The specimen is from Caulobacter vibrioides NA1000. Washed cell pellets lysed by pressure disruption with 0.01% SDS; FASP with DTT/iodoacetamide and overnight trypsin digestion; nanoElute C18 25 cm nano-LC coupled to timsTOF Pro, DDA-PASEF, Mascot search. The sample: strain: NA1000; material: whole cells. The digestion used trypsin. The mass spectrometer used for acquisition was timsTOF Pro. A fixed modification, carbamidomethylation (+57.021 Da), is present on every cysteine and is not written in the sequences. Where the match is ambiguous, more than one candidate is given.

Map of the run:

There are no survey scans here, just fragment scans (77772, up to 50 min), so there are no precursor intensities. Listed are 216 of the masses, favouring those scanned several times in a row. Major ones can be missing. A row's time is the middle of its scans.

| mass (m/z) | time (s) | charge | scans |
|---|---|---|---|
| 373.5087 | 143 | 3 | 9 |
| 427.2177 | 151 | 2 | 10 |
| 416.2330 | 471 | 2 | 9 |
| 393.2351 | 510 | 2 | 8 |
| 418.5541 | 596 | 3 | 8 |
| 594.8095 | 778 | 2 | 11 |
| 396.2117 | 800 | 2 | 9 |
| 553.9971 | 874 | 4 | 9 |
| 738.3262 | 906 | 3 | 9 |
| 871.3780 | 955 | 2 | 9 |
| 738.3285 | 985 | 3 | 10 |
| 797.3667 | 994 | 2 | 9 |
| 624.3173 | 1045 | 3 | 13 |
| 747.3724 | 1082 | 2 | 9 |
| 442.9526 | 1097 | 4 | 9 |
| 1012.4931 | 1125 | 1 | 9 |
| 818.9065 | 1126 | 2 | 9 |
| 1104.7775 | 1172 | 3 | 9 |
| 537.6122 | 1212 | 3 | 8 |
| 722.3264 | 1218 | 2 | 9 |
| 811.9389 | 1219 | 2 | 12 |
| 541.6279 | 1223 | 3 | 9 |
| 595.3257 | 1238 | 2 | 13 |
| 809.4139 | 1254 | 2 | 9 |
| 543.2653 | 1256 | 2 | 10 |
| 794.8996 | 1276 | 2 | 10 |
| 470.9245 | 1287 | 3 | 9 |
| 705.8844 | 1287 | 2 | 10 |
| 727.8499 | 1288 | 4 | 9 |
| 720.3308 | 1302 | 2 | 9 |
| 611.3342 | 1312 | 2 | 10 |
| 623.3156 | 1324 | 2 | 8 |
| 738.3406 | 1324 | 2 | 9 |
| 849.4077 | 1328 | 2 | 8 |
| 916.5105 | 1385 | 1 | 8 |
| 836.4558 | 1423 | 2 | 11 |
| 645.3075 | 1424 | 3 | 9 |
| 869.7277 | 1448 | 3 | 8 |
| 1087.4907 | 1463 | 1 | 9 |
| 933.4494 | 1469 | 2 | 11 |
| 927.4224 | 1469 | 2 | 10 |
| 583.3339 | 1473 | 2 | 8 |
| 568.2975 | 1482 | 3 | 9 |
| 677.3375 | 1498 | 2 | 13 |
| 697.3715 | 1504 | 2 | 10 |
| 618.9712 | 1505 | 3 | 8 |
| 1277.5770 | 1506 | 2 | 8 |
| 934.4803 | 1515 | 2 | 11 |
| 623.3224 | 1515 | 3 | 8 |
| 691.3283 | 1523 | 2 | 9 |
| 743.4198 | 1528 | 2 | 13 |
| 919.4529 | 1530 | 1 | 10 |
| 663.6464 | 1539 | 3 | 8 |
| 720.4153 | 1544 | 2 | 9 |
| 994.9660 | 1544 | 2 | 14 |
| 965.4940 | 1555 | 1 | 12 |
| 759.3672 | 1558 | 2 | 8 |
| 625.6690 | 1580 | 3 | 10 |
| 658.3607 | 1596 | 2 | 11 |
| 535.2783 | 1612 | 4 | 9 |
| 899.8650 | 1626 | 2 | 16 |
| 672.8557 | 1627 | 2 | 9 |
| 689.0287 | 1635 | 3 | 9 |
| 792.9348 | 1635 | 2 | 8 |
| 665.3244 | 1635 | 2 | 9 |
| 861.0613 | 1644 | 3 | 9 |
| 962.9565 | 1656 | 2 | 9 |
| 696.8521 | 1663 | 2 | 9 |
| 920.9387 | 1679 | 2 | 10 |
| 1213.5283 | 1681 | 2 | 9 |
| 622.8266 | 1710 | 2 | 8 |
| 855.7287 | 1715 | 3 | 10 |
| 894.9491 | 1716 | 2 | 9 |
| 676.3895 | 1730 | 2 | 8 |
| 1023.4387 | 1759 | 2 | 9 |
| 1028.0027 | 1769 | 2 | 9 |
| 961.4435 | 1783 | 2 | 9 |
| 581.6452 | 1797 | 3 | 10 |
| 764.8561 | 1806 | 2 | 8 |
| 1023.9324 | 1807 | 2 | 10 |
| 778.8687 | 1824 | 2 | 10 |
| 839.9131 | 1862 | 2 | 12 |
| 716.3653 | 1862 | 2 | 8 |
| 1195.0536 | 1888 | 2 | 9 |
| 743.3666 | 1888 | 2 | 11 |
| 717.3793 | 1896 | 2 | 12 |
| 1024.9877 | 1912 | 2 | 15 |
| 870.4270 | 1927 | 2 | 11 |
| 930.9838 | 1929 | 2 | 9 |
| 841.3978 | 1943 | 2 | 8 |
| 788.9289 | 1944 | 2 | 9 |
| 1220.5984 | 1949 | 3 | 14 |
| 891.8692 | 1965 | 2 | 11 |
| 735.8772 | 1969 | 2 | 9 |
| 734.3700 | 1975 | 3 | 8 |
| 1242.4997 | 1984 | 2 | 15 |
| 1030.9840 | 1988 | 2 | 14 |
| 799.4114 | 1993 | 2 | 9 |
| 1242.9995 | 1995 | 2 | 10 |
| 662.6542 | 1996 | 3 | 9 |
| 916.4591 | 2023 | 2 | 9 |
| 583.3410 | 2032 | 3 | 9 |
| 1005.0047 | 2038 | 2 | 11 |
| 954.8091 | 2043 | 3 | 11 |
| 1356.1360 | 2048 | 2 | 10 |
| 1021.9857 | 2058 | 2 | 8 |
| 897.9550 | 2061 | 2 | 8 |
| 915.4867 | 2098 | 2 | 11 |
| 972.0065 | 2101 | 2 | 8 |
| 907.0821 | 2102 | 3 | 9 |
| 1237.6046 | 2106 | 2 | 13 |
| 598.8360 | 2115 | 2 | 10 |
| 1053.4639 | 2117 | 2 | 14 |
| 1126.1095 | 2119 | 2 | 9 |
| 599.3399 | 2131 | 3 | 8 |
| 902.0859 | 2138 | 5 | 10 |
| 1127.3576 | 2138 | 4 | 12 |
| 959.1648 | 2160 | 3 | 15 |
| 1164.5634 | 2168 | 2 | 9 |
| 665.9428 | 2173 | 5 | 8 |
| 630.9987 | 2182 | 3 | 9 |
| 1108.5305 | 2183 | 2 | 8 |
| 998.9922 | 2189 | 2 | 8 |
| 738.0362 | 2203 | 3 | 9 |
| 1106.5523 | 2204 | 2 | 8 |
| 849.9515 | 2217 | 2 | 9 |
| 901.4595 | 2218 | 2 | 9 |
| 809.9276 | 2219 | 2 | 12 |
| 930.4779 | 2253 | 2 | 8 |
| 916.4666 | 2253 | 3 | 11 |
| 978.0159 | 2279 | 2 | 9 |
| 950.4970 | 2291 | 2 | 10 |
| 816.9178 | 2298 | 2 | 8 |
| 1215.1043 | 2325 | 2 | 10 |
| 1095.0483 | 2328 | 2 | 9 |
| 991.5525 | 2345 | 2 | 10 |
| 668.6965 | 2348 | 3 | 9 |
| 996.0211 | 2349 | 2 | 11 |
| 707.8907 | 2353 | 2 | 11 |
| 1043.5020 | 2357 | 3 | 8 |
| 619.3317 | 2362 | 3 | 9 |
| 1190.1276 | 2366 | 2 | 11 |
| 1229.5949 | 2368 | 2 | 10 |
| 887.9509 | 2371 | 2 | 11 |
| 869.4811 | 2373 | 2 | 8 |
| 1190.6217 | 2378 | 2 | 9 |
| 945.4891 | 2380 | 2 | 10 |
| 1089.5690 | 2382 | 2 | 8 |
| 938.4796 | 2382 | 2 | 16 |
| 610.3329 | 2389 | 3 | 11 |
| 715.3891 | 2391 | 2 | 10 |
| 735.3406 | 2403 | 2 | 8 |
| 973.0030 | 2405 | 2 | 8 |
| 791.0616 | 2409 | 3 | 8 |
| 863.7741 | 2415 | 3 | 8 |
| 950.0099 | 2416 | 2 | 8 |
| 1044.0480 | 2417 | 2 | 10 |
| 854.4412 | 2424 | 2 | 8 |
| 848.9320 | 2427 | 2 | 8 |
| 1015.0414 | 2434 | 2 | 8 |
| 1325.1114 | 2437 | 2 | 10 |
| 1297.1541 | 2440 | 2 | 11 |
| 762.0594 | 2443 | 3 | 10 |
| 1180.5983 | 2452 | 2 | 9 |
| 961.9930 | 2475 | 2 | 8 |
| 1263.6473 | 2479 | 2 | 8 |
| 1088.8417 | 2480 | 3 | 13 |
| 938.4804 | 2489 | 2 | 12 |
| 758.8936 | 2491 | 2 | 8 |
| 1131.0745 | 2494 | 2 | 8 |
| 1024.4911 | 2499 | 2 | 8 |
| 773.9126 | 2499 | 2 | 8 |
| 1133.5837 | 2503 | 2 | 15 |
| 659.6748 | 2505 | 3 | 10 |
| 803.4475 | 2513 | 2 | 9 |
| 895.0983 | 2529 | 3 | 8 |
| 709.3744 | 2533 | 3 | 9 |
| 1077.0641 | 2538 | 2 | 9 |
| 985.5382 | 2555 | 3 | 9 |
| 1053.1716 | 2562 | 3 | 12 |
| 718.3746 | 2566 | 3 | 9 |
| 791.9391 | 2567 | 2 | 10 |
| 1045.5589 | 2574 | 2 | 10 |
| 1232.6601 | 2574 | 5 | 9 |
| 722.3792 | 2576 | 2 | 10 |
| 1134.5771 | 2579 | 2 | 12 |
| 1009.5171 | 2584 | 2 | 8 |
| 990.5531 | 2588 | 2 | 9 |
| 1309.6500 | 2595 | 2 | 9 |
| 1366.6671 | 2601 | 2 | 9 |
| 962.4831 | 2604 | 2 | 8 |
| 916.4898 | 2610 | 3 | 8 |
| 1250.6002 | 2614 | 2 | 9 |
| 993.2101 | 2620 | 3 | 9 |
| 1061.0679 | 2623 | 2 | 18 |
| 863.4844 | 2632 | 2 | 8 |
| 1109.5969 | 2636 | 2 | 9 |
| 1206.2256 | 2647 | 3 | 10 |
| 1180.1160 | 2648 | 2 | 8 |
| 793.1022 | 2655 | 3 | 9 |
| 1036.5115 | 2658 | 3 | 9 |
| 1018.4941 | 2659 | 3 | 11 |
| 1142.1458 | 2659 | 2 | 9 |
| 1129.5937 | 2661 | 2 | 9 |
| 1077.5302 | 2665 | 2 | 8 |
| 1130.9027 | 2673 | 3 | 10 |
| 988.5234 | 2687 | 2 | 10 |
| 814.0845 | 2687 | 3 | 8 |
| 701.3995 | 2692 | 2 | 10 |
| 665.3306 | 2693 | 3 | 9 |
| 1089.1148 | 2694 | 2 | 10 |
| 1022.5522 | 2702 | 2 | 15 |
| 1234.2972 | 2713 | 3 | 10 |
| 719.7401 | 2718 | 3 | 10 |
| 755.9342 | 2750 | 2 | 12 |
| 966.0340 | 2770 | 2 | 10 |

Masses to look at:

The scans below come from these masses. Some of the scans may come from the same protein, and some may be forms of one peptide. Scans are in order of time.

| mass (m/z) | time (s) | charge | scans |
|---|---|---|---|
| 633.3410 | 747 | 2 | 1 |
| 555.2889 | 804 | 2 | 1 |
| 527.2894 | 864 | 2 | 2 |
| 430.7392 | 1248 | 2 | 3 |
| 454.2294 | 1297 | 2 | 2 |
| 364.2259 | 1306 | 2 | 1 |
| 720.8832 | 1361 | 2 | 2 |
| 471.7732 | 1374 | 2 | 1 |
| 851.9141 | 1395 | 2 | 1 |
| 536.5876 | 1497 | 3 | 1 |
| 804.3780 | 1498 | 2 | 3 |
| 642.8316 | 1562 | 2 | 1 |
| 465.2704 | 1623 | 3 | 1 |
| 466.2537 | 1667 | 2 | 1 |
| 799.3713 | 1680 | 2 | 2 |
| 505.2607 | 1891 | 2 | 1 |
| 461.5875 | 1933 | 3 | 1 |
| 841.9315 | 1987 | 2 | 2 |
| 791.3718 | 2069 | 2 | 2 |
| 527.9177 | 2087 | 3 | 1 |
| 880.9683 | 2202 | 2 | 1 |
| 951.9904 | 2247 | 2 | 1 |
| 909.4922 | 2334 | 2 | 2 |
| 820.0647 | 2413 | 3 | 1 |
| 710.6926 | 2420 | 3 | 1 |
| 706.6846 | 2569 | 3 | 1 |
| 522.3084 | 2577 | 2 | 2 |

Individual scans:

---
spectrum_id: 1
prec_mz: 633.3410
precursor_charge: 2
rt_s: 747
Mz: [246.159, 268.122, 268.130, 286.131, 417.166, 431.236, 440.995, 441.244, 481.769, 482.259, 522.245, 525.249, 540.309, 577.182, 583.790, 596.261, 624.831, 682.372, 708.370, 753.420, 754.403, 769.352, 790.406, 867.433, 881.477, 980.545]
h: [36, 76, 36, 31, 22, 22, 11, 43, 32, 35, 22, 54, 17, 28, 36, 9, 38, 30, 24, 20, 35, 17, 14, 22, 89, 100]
Peak labels:
y6 682.372
y7 +A 753.420
y9 +GA 881.477
y9^2+ 441.244
y10 +V 980.545
y11^2+ +V 540.309
y10-NH3^2+ 482.259
b3-H2O 268.130
precursor-NH3^2+ 624.831
Sequences that fit: {"EGVVGAANHAGKR": 0.90}
From: DNA translocase FtsK (ftsK, Q9A262)

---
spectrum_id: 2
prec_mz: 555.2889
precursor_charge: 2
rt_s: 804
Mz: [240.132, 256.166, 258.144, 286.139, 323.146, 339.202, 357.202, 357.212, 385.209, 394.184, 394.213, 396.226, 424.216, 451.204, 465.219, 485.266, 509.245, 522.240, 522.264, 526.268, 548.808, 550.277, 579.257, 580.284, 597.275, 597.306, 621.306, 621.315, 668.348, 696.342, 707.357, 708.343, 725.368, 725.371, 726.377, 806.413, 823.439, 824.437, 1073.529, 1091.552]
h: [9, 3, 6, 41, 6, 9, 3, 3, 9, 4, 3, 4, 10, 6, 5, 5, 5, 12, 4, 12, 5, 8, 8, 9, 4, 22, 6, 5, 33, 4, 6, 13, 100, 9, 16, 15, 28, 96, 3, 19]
Relative to scan 1, the neutral mass is about 156.10 Da lighter. Moved by the same mass: that scan's y6 to 526.268 (y5 here), y7 to 597.306 (y6 here), y9 to 725.368 (y8 here), y10 to 824.437 (y9 here).
Peak labels:
y5 526.268
y6 +A 597.306
y7 +A 668.348
y8 +G 725.368
y9 +V 824.437
b3 +EGV 286.139
b4 +V 385.209
y5-NH3 509.245
y6-NH3 580.284
y8-NH3 708.343
b5-H2O 424.216
a3 258.144
a4 357.212
internal-GVV 256.166
internal-ANH 323.146
internal-AANH 394.184
y8 isotope 726.377
Sequences that fit: {"EGVVGAANHAGK": 0.90}
From: DNA translocase FtsK (ftsK, Q9A262)

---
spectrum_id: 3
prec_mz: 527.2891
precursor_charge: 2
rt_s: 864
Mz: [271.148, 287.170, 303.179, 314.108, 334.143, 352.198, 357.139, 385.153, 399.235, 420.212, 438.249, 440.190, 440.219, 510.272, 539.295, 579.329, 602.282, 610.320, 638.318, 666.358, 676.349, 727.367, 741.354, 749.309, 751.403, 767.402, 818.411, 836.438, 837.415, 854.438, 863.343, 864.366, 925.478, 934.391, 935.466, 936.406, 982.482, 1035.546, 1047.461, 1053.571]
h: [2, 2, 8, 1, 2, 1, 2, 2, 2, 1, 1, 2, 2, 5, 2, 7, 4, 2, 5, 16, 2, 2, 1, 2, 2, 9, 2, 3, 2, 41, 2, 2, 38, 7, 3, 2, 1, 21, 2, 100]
Peak labels:
y2 +QR 303.179
y4 +YI 579.329
y5 +S 666.358
y6 +T 767.402
y7 +S 854.438
y8 +A 925.478
b3 +KAS 287.170
b6 +TSY 638.318
b7 +I 751.403
y3-NH3 399.235
y7-H2O 836.438
y7-NH3 837.415
a6 610.320
precursor 1053.571
Sequences that fit: {"KASTSYIQR": 0.99}
From: DNA translocase FtsK (ftsK, Q9A262)

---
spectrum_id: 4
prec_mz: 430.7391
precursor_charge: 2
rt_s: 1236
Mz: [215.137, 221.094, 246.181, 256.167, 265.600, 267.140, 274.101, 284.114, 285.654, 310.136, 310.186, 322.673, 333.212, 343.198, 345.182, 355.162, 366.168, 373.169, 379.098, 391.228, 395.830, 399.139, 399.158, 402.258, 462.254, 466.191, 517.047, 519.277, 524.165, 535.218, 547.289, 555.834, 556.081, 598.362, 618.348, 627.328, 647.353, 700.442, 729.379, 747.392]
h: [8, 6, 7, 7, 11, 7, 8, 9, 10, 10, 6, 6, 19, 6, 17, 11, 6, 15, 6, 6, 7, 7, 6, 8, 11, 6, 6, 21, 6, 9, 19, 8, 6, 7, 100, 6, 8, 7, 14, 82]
Peak labels:
y2 +VK 246.181
y3 +S 333.212
y4 +E 462.254
y5 +G 519.277
y6 +V 618.348
y7 +E 747.392
y7-H2O 729.379
a2 215.137
internal-GES 274.101
internal-VGES 373.169
Sequences that fit: {"IEVGESVK": 0.99}
From: UDP-glucose 4-epimerase (CCNA_02466, A0A0H3CAI7)

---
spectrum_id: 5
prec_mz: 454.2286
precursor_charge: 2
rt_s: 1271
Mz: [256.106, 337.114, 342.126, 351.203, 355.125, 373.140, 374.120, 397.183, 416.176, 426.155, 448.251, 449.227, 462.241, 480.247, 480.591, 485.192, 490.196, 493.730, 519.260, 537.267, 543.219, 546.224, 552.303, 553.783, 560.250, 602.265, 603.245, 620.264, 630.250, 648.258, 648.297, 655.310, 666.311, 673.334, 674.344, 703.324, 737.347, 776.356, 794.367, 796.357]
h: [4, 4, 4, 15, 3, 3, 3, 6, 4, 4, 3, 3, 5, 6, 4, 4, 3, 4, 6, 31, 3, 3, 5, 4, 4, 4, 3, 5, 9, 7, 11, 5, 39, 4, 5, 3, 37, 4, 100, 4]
Peak labels:
y3 +GFK 351.203
y4 +E 480.247
y5 +G 537.267
y6 +E 666.311
y7 +A 737.347
y8 +G 794.367
y5-H2O 519.260
y6-H2O 648.297
y8-H2O 776.356
Sequences that fit: {"LGAEGEGFK": 0.99}
From: Acyl-CoA dehydrogenase, short-chain specific (CCNA_00436, A0A0H3C4N6)

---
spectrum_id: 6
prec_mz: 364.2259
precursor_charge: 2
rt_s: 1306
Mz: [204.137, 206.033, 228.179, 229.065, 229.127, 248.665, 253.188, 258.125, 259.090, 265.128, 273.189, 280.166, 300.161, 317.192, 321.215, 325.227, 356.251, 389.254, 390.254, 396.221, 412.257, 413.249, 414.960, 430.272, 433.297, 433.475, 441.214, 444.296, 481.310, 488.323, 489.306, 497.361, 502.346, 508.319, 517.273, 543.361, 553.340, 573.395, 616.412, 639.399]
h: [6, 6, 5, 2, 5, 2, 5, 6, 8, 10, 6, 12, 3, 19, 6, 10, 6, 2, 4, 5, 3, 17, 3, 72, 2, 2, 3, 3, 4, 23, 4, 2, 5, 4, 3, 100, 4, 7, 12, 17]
Peak labels:
y3 +AAR 317.192
y4 +L 430.272
y5 +I 543.361
b6 553.340
y2-NH3 229.127
y3-NH3 300.161
y4-NH3 413.249
b3-H2O 280.166
Sequences that fit: {"SPILAAR": 0.95}
From: Isoaspartyl peptidase (CCNA_00096, A0A0H3C578)

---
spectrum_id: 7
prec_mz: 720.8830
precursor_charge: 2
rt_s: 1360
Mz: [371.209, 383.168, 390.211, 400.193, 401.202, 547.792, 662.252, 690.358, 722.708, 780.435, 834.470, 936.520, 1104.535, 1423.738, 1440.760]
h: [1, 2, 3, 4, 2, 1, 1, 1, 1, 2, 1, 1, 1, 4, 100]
Peak labels:
y3 +NTR 390.211
b4 400.193
b8 780.435
b10 +VG 936.520
b4-NH3 383.168
precursor 1440.760
Sequences that fit: {"RAGDAPVLVGDNTR": 0.90}
From: UDP-glucose 4-epimerase (CCNA_02466, A0A0H3CAI7)

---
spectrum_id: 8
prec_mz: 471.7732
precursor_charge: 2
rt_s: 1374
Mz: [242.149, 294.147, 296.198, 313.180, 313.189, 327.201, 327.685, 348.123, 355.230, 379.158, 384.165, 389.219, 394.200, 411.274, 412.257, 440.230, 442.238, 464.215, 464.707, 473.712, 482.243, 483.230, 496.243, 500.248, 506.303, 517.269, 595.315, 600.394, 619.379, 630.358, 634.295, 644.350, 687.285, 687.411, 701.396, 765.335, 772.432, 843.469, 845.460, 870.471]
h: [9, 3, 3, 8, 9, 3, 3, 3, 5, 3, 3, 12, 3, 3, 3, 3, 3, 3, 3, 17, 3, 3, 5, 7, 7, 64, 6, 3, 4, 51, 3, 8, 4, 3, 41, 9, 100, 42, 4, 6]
Peak labels:
y3 +VDR 389.219
y4 +Q 517.269
y5 +I 630.358
y6 +A 701.396
y7 +A 772.432
y8 +A 843.469
b3 +VAA 242.149
b4 +A 313.189
y4-NH3 500.248
internal-AAAI 327.201
internal-AIQV 412.257
Sequences that fit: {"VAAAIQVDR": 0.99}
From: Uncharacterized protein (CCNA_00499, A0A0H3C4U1)

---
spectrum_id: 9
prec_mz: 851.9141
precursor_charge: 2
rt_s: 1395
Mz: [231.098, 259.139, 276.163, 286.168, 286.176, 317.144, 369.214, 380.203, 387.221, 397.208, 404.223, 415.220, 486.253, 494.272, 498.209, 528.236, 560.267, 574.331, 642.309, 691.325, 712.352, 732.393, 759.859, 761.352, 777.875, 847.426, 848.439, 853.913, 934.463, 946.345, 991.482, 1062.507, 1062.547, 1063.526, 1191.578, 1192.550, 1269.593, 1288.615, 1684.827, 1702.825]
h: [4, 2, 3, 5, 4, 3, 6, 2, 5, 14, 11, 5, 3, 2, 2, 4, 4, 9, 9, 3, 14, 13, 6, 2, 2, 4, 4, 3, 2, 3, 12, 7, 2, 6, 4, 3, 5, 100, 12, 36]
Peak labels:
y2 +TR 276.163
y3 +Q 404.223
y5 +AV 574.331
y7 +SA 732.393
y8 +D 847.426
y9 +S 934.463
y10 +G 991.482
y11 +A 1062.507
y12 +E 1191.578
y13 +P 1288.615
y15^2+ +TE 759.859
b3 +ALT 286.176
b4 +E 415.220
b7 +PEA 712.352
y2-NH3 259.139
b4-H2O 397.208
a4 387.221
precursor 1702.825
internal-TE 231.098
Sequences that fit: {"ALTEPEAGSDSAAVQTR": 0.99}
From: Acyl-CoA dehydrogenase, short-chain specific (CCNA_00436, A0A0H3C4N6)

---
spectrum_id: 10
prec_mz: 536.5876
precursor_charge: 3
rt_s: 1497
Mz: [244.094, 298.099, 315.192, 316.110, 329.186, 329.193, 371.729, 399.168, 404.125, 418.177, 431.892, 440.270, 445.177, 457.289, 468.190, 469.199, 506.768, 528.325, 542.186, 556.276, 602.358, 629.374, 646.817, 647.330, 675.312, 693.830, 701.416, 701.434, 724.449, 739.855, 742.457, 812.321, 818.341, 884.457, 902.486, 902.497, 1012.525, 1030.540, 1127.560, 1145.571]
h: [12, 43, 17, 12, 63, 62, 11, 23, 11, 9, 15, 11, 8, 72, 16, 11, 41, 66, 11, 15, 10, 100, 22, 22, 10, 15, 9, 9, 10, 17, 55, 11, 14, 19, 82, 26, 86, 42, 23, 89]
Peak labels:
y3 +PGR 329.193
y4 +K 457.289
y5 +A 528.325
y6 +T 629.374
y6^2+ 315.192
y7 +L 742.457
y7^2+ 371.729
y8 +C 902.486
y9 +Q 1030.540
y10 +D 1145.571
y11^2+ +F 646.817
y13^2+ +GE 739.855
b3 +EGE 316.110
y4-NH3 440.270
y7-H2O 724.449
y9-H2O 1012.525
y9-H2O^2+ 506.768
y10-H2O 1127.560
b3-H2O 298.099
b4-H2O 445.177
internal-DQ 244.094
internal-DQC 404.125
Sequences that fit: {"EGEFDQCLTAKPGR": 0.99}
From: Uncharacterized protein (CCNA_00499, A0A0H3C4U1)

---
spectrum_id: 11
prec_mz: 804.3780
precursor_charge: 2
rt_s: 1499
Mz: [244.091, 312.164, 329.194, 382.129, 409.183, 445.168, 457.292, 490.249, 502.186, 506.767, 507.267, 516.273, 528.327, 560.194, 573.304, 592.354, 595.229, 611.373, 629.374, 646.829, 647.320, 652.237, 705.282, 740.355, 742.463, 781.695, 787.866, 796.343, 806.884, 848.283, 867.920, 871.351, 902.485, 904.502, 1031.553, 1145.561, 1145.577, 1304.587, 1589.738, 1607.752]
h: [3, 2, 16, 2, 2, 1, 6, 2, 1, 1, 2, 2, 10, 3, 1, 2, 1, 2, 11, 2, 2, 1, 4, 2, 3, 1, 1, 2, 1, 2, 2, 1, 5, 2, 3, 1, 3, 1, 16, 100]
The same neutral mass as scan 10, at another charge and at about the same time. Recurring here: scan 10's y3, y4, y5, y6, y7, y8, y10 and y11^2+.
Peak labels:
y3 +PGR 329.194
y4 +K 457.292
y5 +A 528.327
y6 +T 629.374
y7 +L 742.463
y8 +C 902.485
y10 +DQ 1145.577
y11^2+ +F 646.829
y3-NH3 312.164
y6-H2O 611.373
y9-H2O^2+ 506.767
y9-NH3^2+ 507.267
b4-H2O 445.168
b5-H2O 560.194
b7-H2O 848.283
precursor 1607.752
Sequences that fit: {"EGEFDQCLTAKPGR": 0.99}
From: Uncharacterized protein (CCNA_00499, A0A0H3C4U1)

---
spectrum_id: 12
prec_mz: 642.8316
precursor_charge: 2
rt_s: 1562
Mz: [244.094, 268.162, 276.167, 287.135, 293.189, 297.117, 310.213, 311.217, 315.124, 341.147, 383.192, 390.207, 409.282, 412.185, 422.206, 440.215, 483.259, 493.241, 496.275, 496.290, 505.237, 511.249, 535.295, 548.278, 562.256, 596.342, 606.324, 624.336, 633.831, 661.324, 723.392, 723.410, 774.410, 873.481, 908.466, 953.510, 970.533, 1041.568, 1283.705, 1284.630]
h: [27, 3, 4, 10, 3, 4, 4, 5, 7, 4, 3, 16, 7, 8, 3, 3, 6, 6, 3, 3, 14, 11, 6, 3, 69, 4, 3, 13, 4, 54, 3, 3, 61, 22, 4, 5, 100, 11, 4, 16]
Compared with scan 7, the neutral mass is about 156.10 Da lighter. The peaks in common include scan 7's y3. Moved by the same mass: that scan's b4 to 244.094 (b3 here), b8 to 624.336 (b7 here).
Peak labels:
y2 +TR 276.167
y3 +N 390.207
y4 +D 505.237
y5 +G 562.256
y6 +V 661.324
y7 +L 774.410
y8 +V 873.481
y9 +P 970.533
y10 +A 1041.568
b3 +AGD 244.094
b5 +AP 412.185
b6 +V 511.249
b7 +L 624.336
b8 +V 723.410
y9-NH3 953.510
b4-H2O 297.117
b6-H2O 493.241
b7-H2O 606.324
a6 483.259
a7 596.342
precursor-H2O^2+ 633.831
internal-PVL 310.213
internal-GDAP 341.147
internal-DAPV 383.192
internal-PVLV 409.282
Sequences that fit: {"AGDAPVLVGDNTR": 0.99}
From: UDP-glucose 4-epimerase (CCNA_02466, A0A0H3CAI7)

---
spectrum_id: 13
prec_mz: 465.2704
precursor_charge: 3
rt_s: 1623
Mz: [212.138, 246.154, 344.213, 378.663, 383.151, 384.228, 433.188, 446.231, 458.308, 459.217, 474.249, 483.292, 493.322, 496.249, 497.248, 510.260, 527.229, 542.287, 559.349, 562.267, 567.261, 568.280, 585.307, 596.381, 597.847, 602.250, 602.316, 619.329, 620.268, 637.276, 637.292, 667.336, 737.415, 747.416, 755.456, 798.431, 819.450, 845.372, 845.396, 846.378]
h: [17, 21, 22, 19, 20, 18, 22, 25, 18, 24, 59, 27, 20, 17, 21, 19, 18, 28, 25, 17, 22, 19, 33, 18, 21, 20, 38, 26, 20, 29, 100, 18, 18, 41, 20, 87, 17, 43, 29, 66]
Peak labels:
y4 474.249
y5 +Q 602.316
y7 +PV 798.431
b5 483.292
b6 +L 596.381
Sequences that fit: {"VTGKPLPVQMAPR": 0.90}
From: UDP-glucose 4-epimerase (CCNA_02466, A0A0H3CAI7)

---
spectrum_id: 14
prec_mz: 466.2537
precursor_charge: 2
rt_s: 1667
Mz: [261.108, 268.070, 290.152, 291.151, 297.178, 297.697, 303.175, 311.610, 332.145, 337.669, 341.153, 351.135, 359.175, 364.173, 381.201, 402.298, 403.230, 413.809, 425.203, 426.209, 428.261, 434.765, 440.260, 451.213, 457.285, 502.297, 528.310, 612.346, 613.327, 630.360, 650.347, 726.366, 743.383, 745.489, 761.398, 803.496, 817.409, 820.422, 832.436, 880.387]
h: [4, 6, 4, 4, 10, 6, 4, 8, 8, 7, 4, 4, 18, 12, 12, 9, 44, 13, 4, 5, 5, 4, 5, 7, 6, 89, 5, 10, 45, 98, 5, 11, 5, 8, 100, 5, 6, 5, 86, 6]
Peak labels:
y3 +LDR 403.230
y4 +V 502.297
y5 +Q 630.360
y6 +M 761.398
y6^2+ 381.201
y7 +A 832.436
y5-H2O 612.346
y5-NH3 613.327
y6-H2O 743.383
internal-MQV 359.175
Sequences that fit: {"VAMQVLDR": 0.99}
From: Acyl-CoA dehydrogenase, short-chain specific (CCNA_00436, A0A0H3C4N6)

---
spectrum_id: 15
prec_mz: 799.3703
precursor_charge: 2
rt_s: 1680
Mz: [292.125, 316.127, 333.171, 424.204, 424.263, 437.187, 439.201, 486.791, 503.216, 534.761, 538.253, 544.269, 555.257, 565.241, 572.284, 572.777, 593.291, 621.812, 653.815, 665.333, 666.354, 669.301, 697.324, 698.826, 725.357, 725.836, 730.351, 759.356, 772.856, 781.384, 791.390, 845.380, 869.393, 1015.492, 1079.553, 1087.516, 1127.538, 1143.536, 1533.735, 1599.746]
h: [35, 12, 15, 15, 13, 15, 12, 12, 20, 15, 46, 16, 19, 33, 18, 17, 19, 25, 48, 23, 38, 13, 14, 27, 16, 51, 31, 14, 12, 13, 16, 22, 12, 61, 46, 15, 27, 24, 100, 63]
Peak labels:
y3 +ADK 333.171
y5 +M[Oxidation]L 593.291
y6 +H 730.351
y7 +D 845.380
y9 +GI 1015.492
y11 +GA 1143.536
y11^2+ 572.284
y12^2+ +Y 653.815
y13^2+ +S 697.324
y14^2+ +G 725.836
b3 +FGS 292.125
b10^2+ 503.216
y6-CH4SO 666.354
y7-CH4SO 781.384
y10-H2O^2+ 534.761
b4-H2O 437.187
b6-H2O 565.241
Sequences that fit: {"FGSYGAGIDHM[Oxidation]LADK": 0.99}
From: Uncharacterized protein (CCNA_00499, A0A0H3C4U1)

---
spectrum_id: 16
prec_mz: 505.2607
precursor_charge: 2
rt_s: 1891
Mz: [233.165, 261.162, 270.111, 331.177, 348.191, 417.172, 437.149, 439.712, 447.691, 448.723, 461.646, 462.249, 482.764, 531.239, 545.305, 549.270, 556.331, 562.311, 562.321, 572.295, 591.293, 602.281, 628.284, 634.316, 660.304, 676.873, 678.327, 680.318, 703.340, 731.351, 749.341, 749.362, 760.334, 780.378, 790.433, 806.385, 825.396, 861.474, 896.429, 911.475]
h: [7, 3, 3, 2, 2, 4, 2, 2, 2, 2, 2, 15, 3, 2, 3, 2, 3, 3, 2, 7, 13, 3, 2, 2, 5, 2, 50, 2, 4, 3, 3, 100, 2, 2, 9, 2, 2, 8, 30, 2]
Peak labels:
y4 462.249
y5 +E 591.293
y6 +S 678.327
y7 +A 749.362
y8 +F 896.429
y8^2+ 448.723
b2 +LF 261.162
y6-H2O 660.304
y7-H2O 731.351
y8-H2O^2+ 439.712
a2 233.165
Sequences that fit: {"LFASEMVGR": 0.99}
From: Acyl-CoA dehydrogenase, short-chain specific (CCNA_00436, A0A0H3C4N6)

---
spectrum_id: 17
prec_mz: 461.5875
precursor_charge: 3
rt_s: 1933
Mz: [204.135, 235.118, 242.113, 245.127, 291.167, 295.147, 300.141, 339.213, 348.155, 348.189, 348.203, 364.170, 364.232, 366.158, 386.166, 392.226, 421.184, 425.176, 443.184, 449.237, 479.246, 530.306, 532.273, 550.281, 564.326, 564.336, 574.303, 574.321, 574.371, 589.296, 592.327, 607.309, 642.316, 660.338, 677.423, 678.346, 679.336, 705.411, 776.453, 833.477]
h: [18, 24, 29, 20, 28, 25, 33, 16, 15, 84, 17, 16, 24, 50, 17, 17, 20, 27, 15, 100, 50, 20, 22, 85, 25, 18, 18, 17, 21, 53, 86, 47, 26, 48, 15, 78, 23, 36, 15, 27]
Peak labels:
y2 +GK 204.135
y3 +S 291.167
y4 +G 348.189
y5 +T 449.237
y6 +T 550.281
y7 +G 607.309
y8 +A 678.346
b3 +MPH 366.158
b4 +L 479.246
b5 +L 592.327
b6 +I 705.411
b7 +A 776.453
b8 +G 833.477
y6-H2O 532.273
y7-H2O 589.296
y7-H2O^2+ 295.147
y8-H2O 660.338
b3-H2O 348.155
b5-H2O 574.321
a5 564.336
a6 677.423
internal-PH 235.118
internal-PHL 348.203
internal-PHLLI 574.371
Sequences that fit: {"MPHLLIAGTTGSGK": 0.99}
From: DNA translocase FtsK (ftsK, Q9A262)

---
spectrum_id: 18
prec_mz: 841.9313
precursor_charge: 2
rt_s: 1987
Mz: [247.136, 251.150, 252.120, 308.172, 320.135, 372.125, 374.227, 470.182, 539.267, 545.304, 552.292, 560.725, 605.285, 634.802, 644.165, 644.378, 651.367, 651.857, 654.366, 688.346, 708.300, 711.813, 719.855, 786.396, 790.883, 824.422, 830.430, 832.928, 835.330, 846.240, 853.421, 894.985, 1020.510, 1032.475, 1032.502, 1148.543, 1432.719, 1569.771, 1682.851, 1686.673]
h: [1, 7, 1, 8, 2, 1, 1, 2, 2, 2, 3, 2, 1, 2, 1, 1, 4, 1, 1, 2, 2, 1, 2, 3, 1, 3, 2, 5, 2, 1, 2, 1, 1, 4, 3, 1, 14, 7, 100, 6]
Peak labels:
y5 545.304
y6 +V 644.378
y8 +GE 830.430
y10 +SD 1032.502
y13^2+ +PFV 688.346
y14 +G 1432.719
y15 +H 1569.771
b2 +LH 251.150
b3 +G 308.172
b5 +PF 552.292
b6 +V 651.367
b8 +SD 853.421
precursor-H2O^2+ 832.928
precursor 1682.851
Sequences that fit: {"LHGPFVSDGEVEAVAR": 0.99}
From: DNA translocase FtsK (ftsK, Q9A262)

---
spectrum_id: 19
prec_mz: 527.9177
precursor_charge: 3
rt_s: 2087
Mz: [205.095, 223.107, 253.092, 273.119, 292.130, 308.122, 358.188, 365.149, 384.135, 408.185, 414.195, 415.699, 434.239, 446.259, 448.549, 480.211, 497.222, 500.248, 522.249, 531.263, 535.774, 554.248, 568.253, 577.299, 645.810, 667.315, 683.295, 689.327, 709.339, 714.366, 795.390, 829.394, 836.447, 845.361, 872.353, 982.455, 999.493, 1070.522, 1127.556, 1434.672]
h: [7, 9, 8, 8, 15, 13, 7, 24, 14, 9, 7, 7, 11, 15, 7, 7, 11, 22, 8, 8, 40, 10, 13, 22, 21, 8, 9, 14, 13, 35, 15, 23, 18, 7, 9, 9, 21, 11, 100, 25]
Compared with scan 15, the neutral mass is about 15.99 Da lighter. Recurring here: that scan's b3. Moved by the same mass: that scan's y5 to 577.299, y6 to 714.366, y7 to 829.394, y9 to 999.493, y11 to 1127.556.
Peak labels:
y4 446.259
y5 +M 577.299
y6 +H 714.366
y7 +D 829.394
y9 +GI 999.493
y9^2+ 500.248
y10 +A 1070.522
y10^2+ 535.774
y11 +G 1127.556
y12^2+ +Y 645.810
y13^2+ +S 689.327
y14 +G 1434.672
b2 +FG 205.095
b3 +S 292.130
y9-NH3 982.455
precursor-NH3^3+ 522.249
internal-DH 253.092
internal-GSY 308.122
internal-GSYG 365.149
internal-DHM 384.135
Sequences that fit: {"FGSYGAGIDHMLADK": 0.99}
From: Uncharacterized protein (CCNA_00499, A0A0H3C4U1)

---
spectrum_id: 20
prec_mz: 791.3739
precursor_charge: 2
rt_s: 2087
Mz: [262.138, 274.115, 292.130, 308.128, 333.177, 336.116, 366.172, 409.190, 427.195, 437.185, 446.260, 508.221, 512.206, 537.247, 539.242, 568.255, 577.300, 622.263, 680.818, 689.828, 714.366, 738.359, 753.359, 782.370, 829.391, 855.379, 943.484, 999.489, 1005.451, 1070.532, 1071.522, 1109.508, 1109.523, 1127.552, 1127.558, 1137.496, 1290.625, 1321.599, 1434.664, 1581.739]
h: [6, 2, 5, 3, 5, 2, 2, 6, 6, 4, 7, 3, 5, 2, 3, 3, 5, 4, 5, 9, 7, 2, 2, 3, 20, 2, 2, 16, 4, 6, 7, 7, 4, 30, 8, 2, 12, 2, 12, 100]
Same neutral mass as scan 19, at another charge and at about the same time. The peaks in common include scan 19's y4, y5, y6, y7, y9, y10, y11 and y14.
Peak labels:
y2 +DK 262.138
y3 +A 333.177
y4 +L 446.260
y5 +M 577.300
y6 +H 714.366
y7 +D 829.391
y9 +GI 999.489
y10 +A 1070.532
y11 +G 1127.552
y12 +Y 1290.625
y14 +GS 1434.664
b3 +FGS 292.130
b5 +YG 512.206
b8 +AGI 753.359
b10 +DH 1005.451
y11-H2O 1109.523
y13-NH3^2+ 680.818
b3-H2O 274.115
b4-H2O 437.185
b7-H2O 622.263
precursor-H2O^2+ 782.370
precursor 1581.739
Sequences that fit: {"FGSYGAGIDHMLADK": 0.99}
From: Uncharacterized protein (CCNA_00499, A0A0H3C4U1)

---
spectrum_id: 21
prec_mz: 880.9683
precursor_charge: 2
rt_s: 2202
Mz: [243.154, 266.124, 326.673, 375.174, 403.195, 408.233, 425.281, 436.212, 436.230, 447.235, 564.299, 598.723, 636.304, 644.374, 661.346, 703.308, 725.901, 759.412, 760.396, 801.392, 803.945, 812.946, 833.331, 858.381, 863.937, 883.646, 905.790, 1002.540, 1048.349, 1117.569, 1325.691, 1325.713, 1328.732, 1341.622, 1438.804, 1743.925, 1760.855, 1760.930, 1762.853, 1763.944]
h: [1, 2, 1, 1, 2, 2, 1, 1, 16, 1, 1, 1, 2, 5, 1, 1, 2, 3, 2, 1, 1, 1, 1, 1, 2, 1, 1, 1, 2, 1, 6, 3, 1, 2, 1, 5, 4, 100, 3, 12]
Peak labels:
y5 644.374
y6 +N[Deamidated] 759.412
y11 1325.713
y12 +L 1438.804
b2 +HQ 266.124
b4 +GL 436.230
b6 +PQ 661.346
b9 +EVL 1002.540
b10 +N[Deamidated] 1117.569
y14-NH3^2+ 803.945
precursor 1760.930
Sequences that fit: {"HQGLPQEVLN[Deamidated]ENLLR": 0.85}
From: Alpha-S1-casein (CSN1S1, P02662, Bos taurus), a common contaminant

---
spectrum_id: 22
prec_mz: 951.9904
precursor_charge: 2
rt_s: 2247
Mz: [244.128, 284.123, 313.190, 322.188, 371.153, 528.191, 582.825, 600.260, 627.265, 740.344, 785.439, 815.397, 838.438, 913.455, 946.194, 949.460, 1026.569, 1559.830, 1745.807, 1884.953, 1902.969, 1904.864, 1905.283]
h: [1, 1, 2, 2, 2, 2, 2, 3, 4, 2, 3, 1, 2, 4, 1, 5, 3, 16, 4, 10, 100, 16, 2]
Peak labels:
y7 785.439
y10 +AAV 1026.569
y15 1559.830
b6 627.265
b7 +I 740.344
precursor 1902.969
Sequences that fit: {"EVDPDAIHAAVSNALQPR": 0.90}
From: DNA translocase FtsK (ftsK, Q9A262)

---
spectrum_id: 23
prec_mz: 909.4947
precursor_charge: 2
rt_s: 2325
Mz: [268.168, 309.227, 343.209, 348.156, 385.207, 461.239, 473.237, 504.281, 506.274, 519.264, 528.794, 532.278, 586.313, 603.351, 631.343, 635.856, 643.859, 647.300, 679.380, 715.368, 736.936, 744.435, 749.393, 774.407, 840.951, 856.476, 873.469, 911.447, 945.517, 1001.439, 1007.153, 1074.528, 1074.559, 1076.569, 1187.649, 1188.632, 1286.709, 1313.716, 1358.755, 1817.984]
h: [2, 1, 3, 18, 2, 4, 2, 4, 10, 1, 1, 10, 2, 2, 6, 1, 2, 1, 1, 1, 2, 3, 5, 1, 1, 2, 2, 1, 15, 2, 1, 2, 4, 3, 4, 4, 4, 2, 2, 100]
Peak labels:
y3 +PAR 343.209
y4 +Y 506.274
y6 +KD 749.393
y8 +PV 945.517
y9 +E 1074.559
y10 +L 1187.649
y11 +V 1286.709
y11^2+ 643.859
y12^2+ +A 679.380
b3 +FAE 348.156
b4 +L 461.239
b5 +A 532.278
b6 +V 631.343
b7 +L 744.435
b8 +E 873.469
a5 504.281
a6 603.351
precursor 1817.984
internal-AELA 385.207
Sequences that fit: {"FAELAVLEPVKDYPAR": 0.99}
From: Transport protein (CCNA_00494, A0A0H3C5Z9)

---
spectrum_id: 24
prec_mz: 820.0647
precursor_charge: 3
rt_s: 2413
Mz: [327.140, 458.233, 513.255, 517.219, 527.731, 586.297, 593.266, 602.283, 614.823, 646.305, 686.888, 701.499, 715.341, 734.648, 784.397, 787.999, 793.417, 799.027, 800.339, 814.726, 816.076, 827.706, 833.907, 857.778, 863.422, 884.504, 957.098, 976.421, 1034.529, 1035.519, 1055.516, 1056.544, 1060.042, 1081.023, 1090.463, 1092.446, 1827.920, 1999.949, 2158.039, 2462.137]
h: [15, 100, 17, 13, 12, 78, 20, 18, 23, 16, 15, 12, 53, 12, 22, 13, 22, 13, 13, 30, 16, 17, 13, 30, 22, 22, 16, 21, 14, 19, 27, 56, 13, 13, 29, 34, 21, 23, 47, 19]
Peak labels:
y4 458.233
y6 +GA 586.297
y7 +E 715.341
y9 +TC 976.421
y10^2+ +G 517.219
y11 +G 1090.463
y12^2+ +L 602.283
b10 1055.516
y12-H2O^2+ 593.266
b17-H2O^2+ 863.422
Sequences that fit: {"AEVDLFHATALSLGGTCEGAPGER": 0.90}
From: Glyoxalase family protein (CCNA_00112, A0A0H3C4I4)

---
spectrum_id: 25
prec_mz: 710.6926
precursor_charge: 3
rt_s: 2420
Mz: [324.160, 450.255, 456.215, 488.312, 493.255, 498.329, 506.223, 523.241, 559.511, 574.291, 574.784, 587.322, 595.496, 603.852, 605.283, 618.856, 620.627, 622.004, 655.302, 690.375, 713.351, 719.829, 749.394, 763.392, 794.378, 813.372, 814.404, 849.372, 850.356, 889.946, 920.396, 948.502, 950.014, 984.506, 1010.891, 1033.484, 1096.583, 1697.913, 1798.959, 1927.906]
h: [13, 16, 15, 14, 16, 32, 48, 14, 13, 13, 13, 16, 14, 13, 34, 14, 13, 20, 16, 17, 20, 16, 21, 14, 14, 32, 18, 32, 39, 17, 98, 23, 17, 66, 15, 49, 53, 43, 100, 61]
Peak labels:
y4 506.223
y5 +V 605.283
y7 +DE 849.372
y8 +A 920.396
y9 +L 1033.484
b7 713.351
b8 +T 814.404
b10 +LG 984.506
b15^2+ 763.392
Sequences that fit: {"EKGTPAETLGLLADEVSDER": 0.90}
From: Arsenate reductase (CCNA_01571, A0A0H3C8A8)

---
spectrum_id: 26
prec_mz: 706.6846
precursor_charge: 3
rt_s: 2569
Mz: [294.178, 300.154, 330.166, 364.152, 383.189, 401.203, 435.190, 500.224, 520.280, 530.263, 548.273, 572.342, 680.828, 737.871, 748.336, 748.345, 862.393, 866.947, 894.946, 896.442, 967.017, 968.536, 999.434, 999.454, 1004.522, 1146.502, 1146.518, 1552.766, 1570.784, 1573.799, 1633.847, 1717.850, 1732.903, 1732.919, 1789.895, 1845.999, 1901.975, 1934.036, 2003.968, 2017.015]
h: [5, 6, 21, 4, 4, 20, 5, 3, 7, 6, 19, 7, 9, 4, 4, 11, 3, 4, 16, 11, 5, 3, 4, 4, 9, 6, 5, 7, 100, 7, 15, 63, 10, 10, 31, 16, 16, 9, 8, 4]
Peak labels:
y7 748.345
y8 +N 862.393
y9 +H 999.434
y9^2+ 500.224
y10 +F 1146.518
y12^2+ +TI 680.828
y14 +PI 1570.784
y15 +F 1717.850
y16^2+ +A 894.946
y17 +I 1901.975
y18 +D 2017.015
b3 +TDI 330.166
b4 +A 401.203
b5 +F 548.273
y14-H2O 1552.766
b4-H2O 383.189
b5-H2O 530.263
a5 520.280
internal-DIA 300.154
internal-PITIF 572.342
Sequences that fit: {"TDIAFPITIFHNPACGTSR": 0.99}
From: Arsenate reductase (CCNA_01571, A0A0H3C8A8)

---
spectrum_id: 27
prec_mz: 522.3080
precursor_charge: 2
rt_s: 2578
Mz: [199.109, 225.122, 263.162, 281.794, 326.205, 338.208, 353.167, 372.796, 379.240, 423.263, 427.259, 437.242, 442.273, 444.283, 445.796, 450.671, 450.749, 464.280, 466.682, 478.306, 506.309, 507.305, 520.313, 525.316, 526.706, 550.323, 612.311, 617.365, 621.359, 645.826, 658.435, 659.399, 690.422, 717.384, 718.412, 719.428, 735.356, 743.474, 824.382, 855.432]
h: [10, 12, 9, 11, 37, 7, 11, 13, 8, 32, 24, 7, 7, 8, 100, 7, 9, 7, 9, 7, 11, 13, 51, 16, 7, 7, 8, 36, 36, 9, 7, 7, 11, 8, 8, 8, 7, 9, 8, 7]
Peak labels:
y3 +PPL 326.205
y4 +P 423.263
y5 +P 520.313
y6 +P 617.365
b4 427.259
b6 +PP 621.359
b7 +P 718.412
b2-H2O 225.122
b3-H2O 338.208
a7 690.422
Sequences that fit: {"EILAPPPPPL": 0.90}
From: a variant or close relative of DNA translocase FtsK (ftsK, Q9A262)

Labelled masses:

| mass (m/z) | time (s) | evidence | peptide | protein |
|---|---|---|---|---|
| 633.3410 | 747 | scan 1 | EGVVGAANHAGKR | ftsK |
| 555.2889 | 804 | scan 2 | EGVVGAANHAGK | ftsK |
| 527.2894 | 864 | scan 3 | KASTSYIQR | ftsK |
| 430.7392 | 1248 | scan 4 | IEVGESVK | UDP-glucose 4-epimerase (A0A0H3CAI7) |
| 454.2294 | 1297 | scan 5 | LGAEGEGFK | Acyl-CoA dehydrogenase, short-chain specific (A0A0H3C4N6) |
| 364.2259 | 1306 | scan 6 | SPILAAR | Isoaspartyl peptidase (A0A0H3C578) |
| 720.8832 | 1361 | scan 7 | RAGDAPVLVGDNTR | UDP-glucose 4-epimerase (A0A0H3CAI7) |
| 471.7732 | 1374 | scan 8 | VAAAIQVDR | Uncharacterized protein (A0A0H3C4U1) |
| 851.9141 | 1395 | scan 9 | ALTEPEAGSDSAAVQTR | Acyl-CoA dehydrogenase, short-chain specific (A0A0H3C4N6) |
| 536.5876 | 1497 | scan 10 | EGEFDQCLTAKPGR | Uncharacterized protein (A0A0H3C4U1) |
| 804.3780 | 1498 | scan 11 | EGEFDQCLTAKPGR | Uncharacterized protein (A0A0H3C4U1) |
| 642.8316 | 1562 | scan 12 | AGDAPVLVGDNTR | UDP-glucose 4-epimerase (A0A0H3CAI7) |
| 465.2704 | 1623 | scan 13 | VTGKPLPVQMAPR | UDP-glucose 4-epimerase (A0A0H3CAI7) |
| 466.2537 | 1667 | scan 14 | VAMQVLDR | Acyl-CoA dehydrogenase, short-chain specific (A0A0H3C4N6) |
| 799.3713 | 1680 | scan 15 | FGSYGAGIDHM[Oxidation]LADK | Uncharacterized protein (A0A0H3C4U1) |
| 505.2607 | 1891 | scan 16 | LFASEMVGR | Acyl-CoA dehydrogenase, short-chain specific (A0A0H3C4N6) |
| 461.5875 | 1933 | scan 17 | MPHLLIAGTTGSGK | ftsK |
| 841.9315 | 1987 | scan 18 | LHGPFVSDGEVEAVAR | ftsK |
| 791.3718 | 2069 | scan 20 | FGSYGAGIDHMLADK | Uncharacterized protein (A0A0H3C4U1) |
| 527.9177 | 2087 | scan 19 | FGSYGAGIDHMLADK | Uncharacterized protein (A0A0H3C4U1) |
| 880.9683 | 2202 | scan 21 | HQGLPQEVLN[Deamidated]ENLLR | CSN1S1 of Bos taurus, a contaminant |
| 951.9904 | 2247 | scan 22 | EVDPDAIHAAVSNALQPR | ftsK |
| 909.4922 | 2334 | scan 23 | FAELAVLEPVKDYPAR | Transport protein (A0A0H3C5Z9) |
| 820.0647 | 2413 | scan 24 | AEVDLFHATALSLGGTCEGAPGER | Glyoxalase family protein (A0A0H3C4I4) |
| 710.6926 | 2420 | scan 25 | EKGTPAETLGLLADEVSDER | Arsenate reductase (A0A0H3C8A8) |
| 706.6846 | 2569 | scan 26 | TDIAFPITIFHNPACGTSR | Arsenate reductase (A0A0H3C8A8) |
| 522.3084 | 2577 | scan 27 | EILAPPPPPL | a variant or close relative of ftsK |

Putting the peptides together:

- Scans 1, 2, 3, 17, 18, 22 and 27: 7 peptides of DNA translocase FtsK (ftsK, Q9A262) or of its close relatives.
- Scans 4, 7, 12 and 13: 4 peptides of UDP-glucose 4-epimerase (CCNA_02466, A0A0H3CAI7). These scans cover residues 77-84 and 269-295 of its 327 residues.
- Scans 5, 9, 14 and 16: 4 peptides of Acyl-CoA dehydrogenase, short-chain specific (CCNA_00436, A0A0H3C4N6). These scans cover residues 123-139, 225-241 and 321-329 of its 382 residues.
- Scans 8, 10, 11, 15, 19 and 20: 3 peptides of Uncharacterized protein (CCNA_00499, A0A0H3C4U1). These scans cover residues 34-57 and 70-83 of its 121 residues.
- Scans 25 and 26: 2 peptides of Arsenate reductase (CCNA_01571, A0A0H3C8A8). These scans cover residues 2-20 and 65-84 of its 137 residues.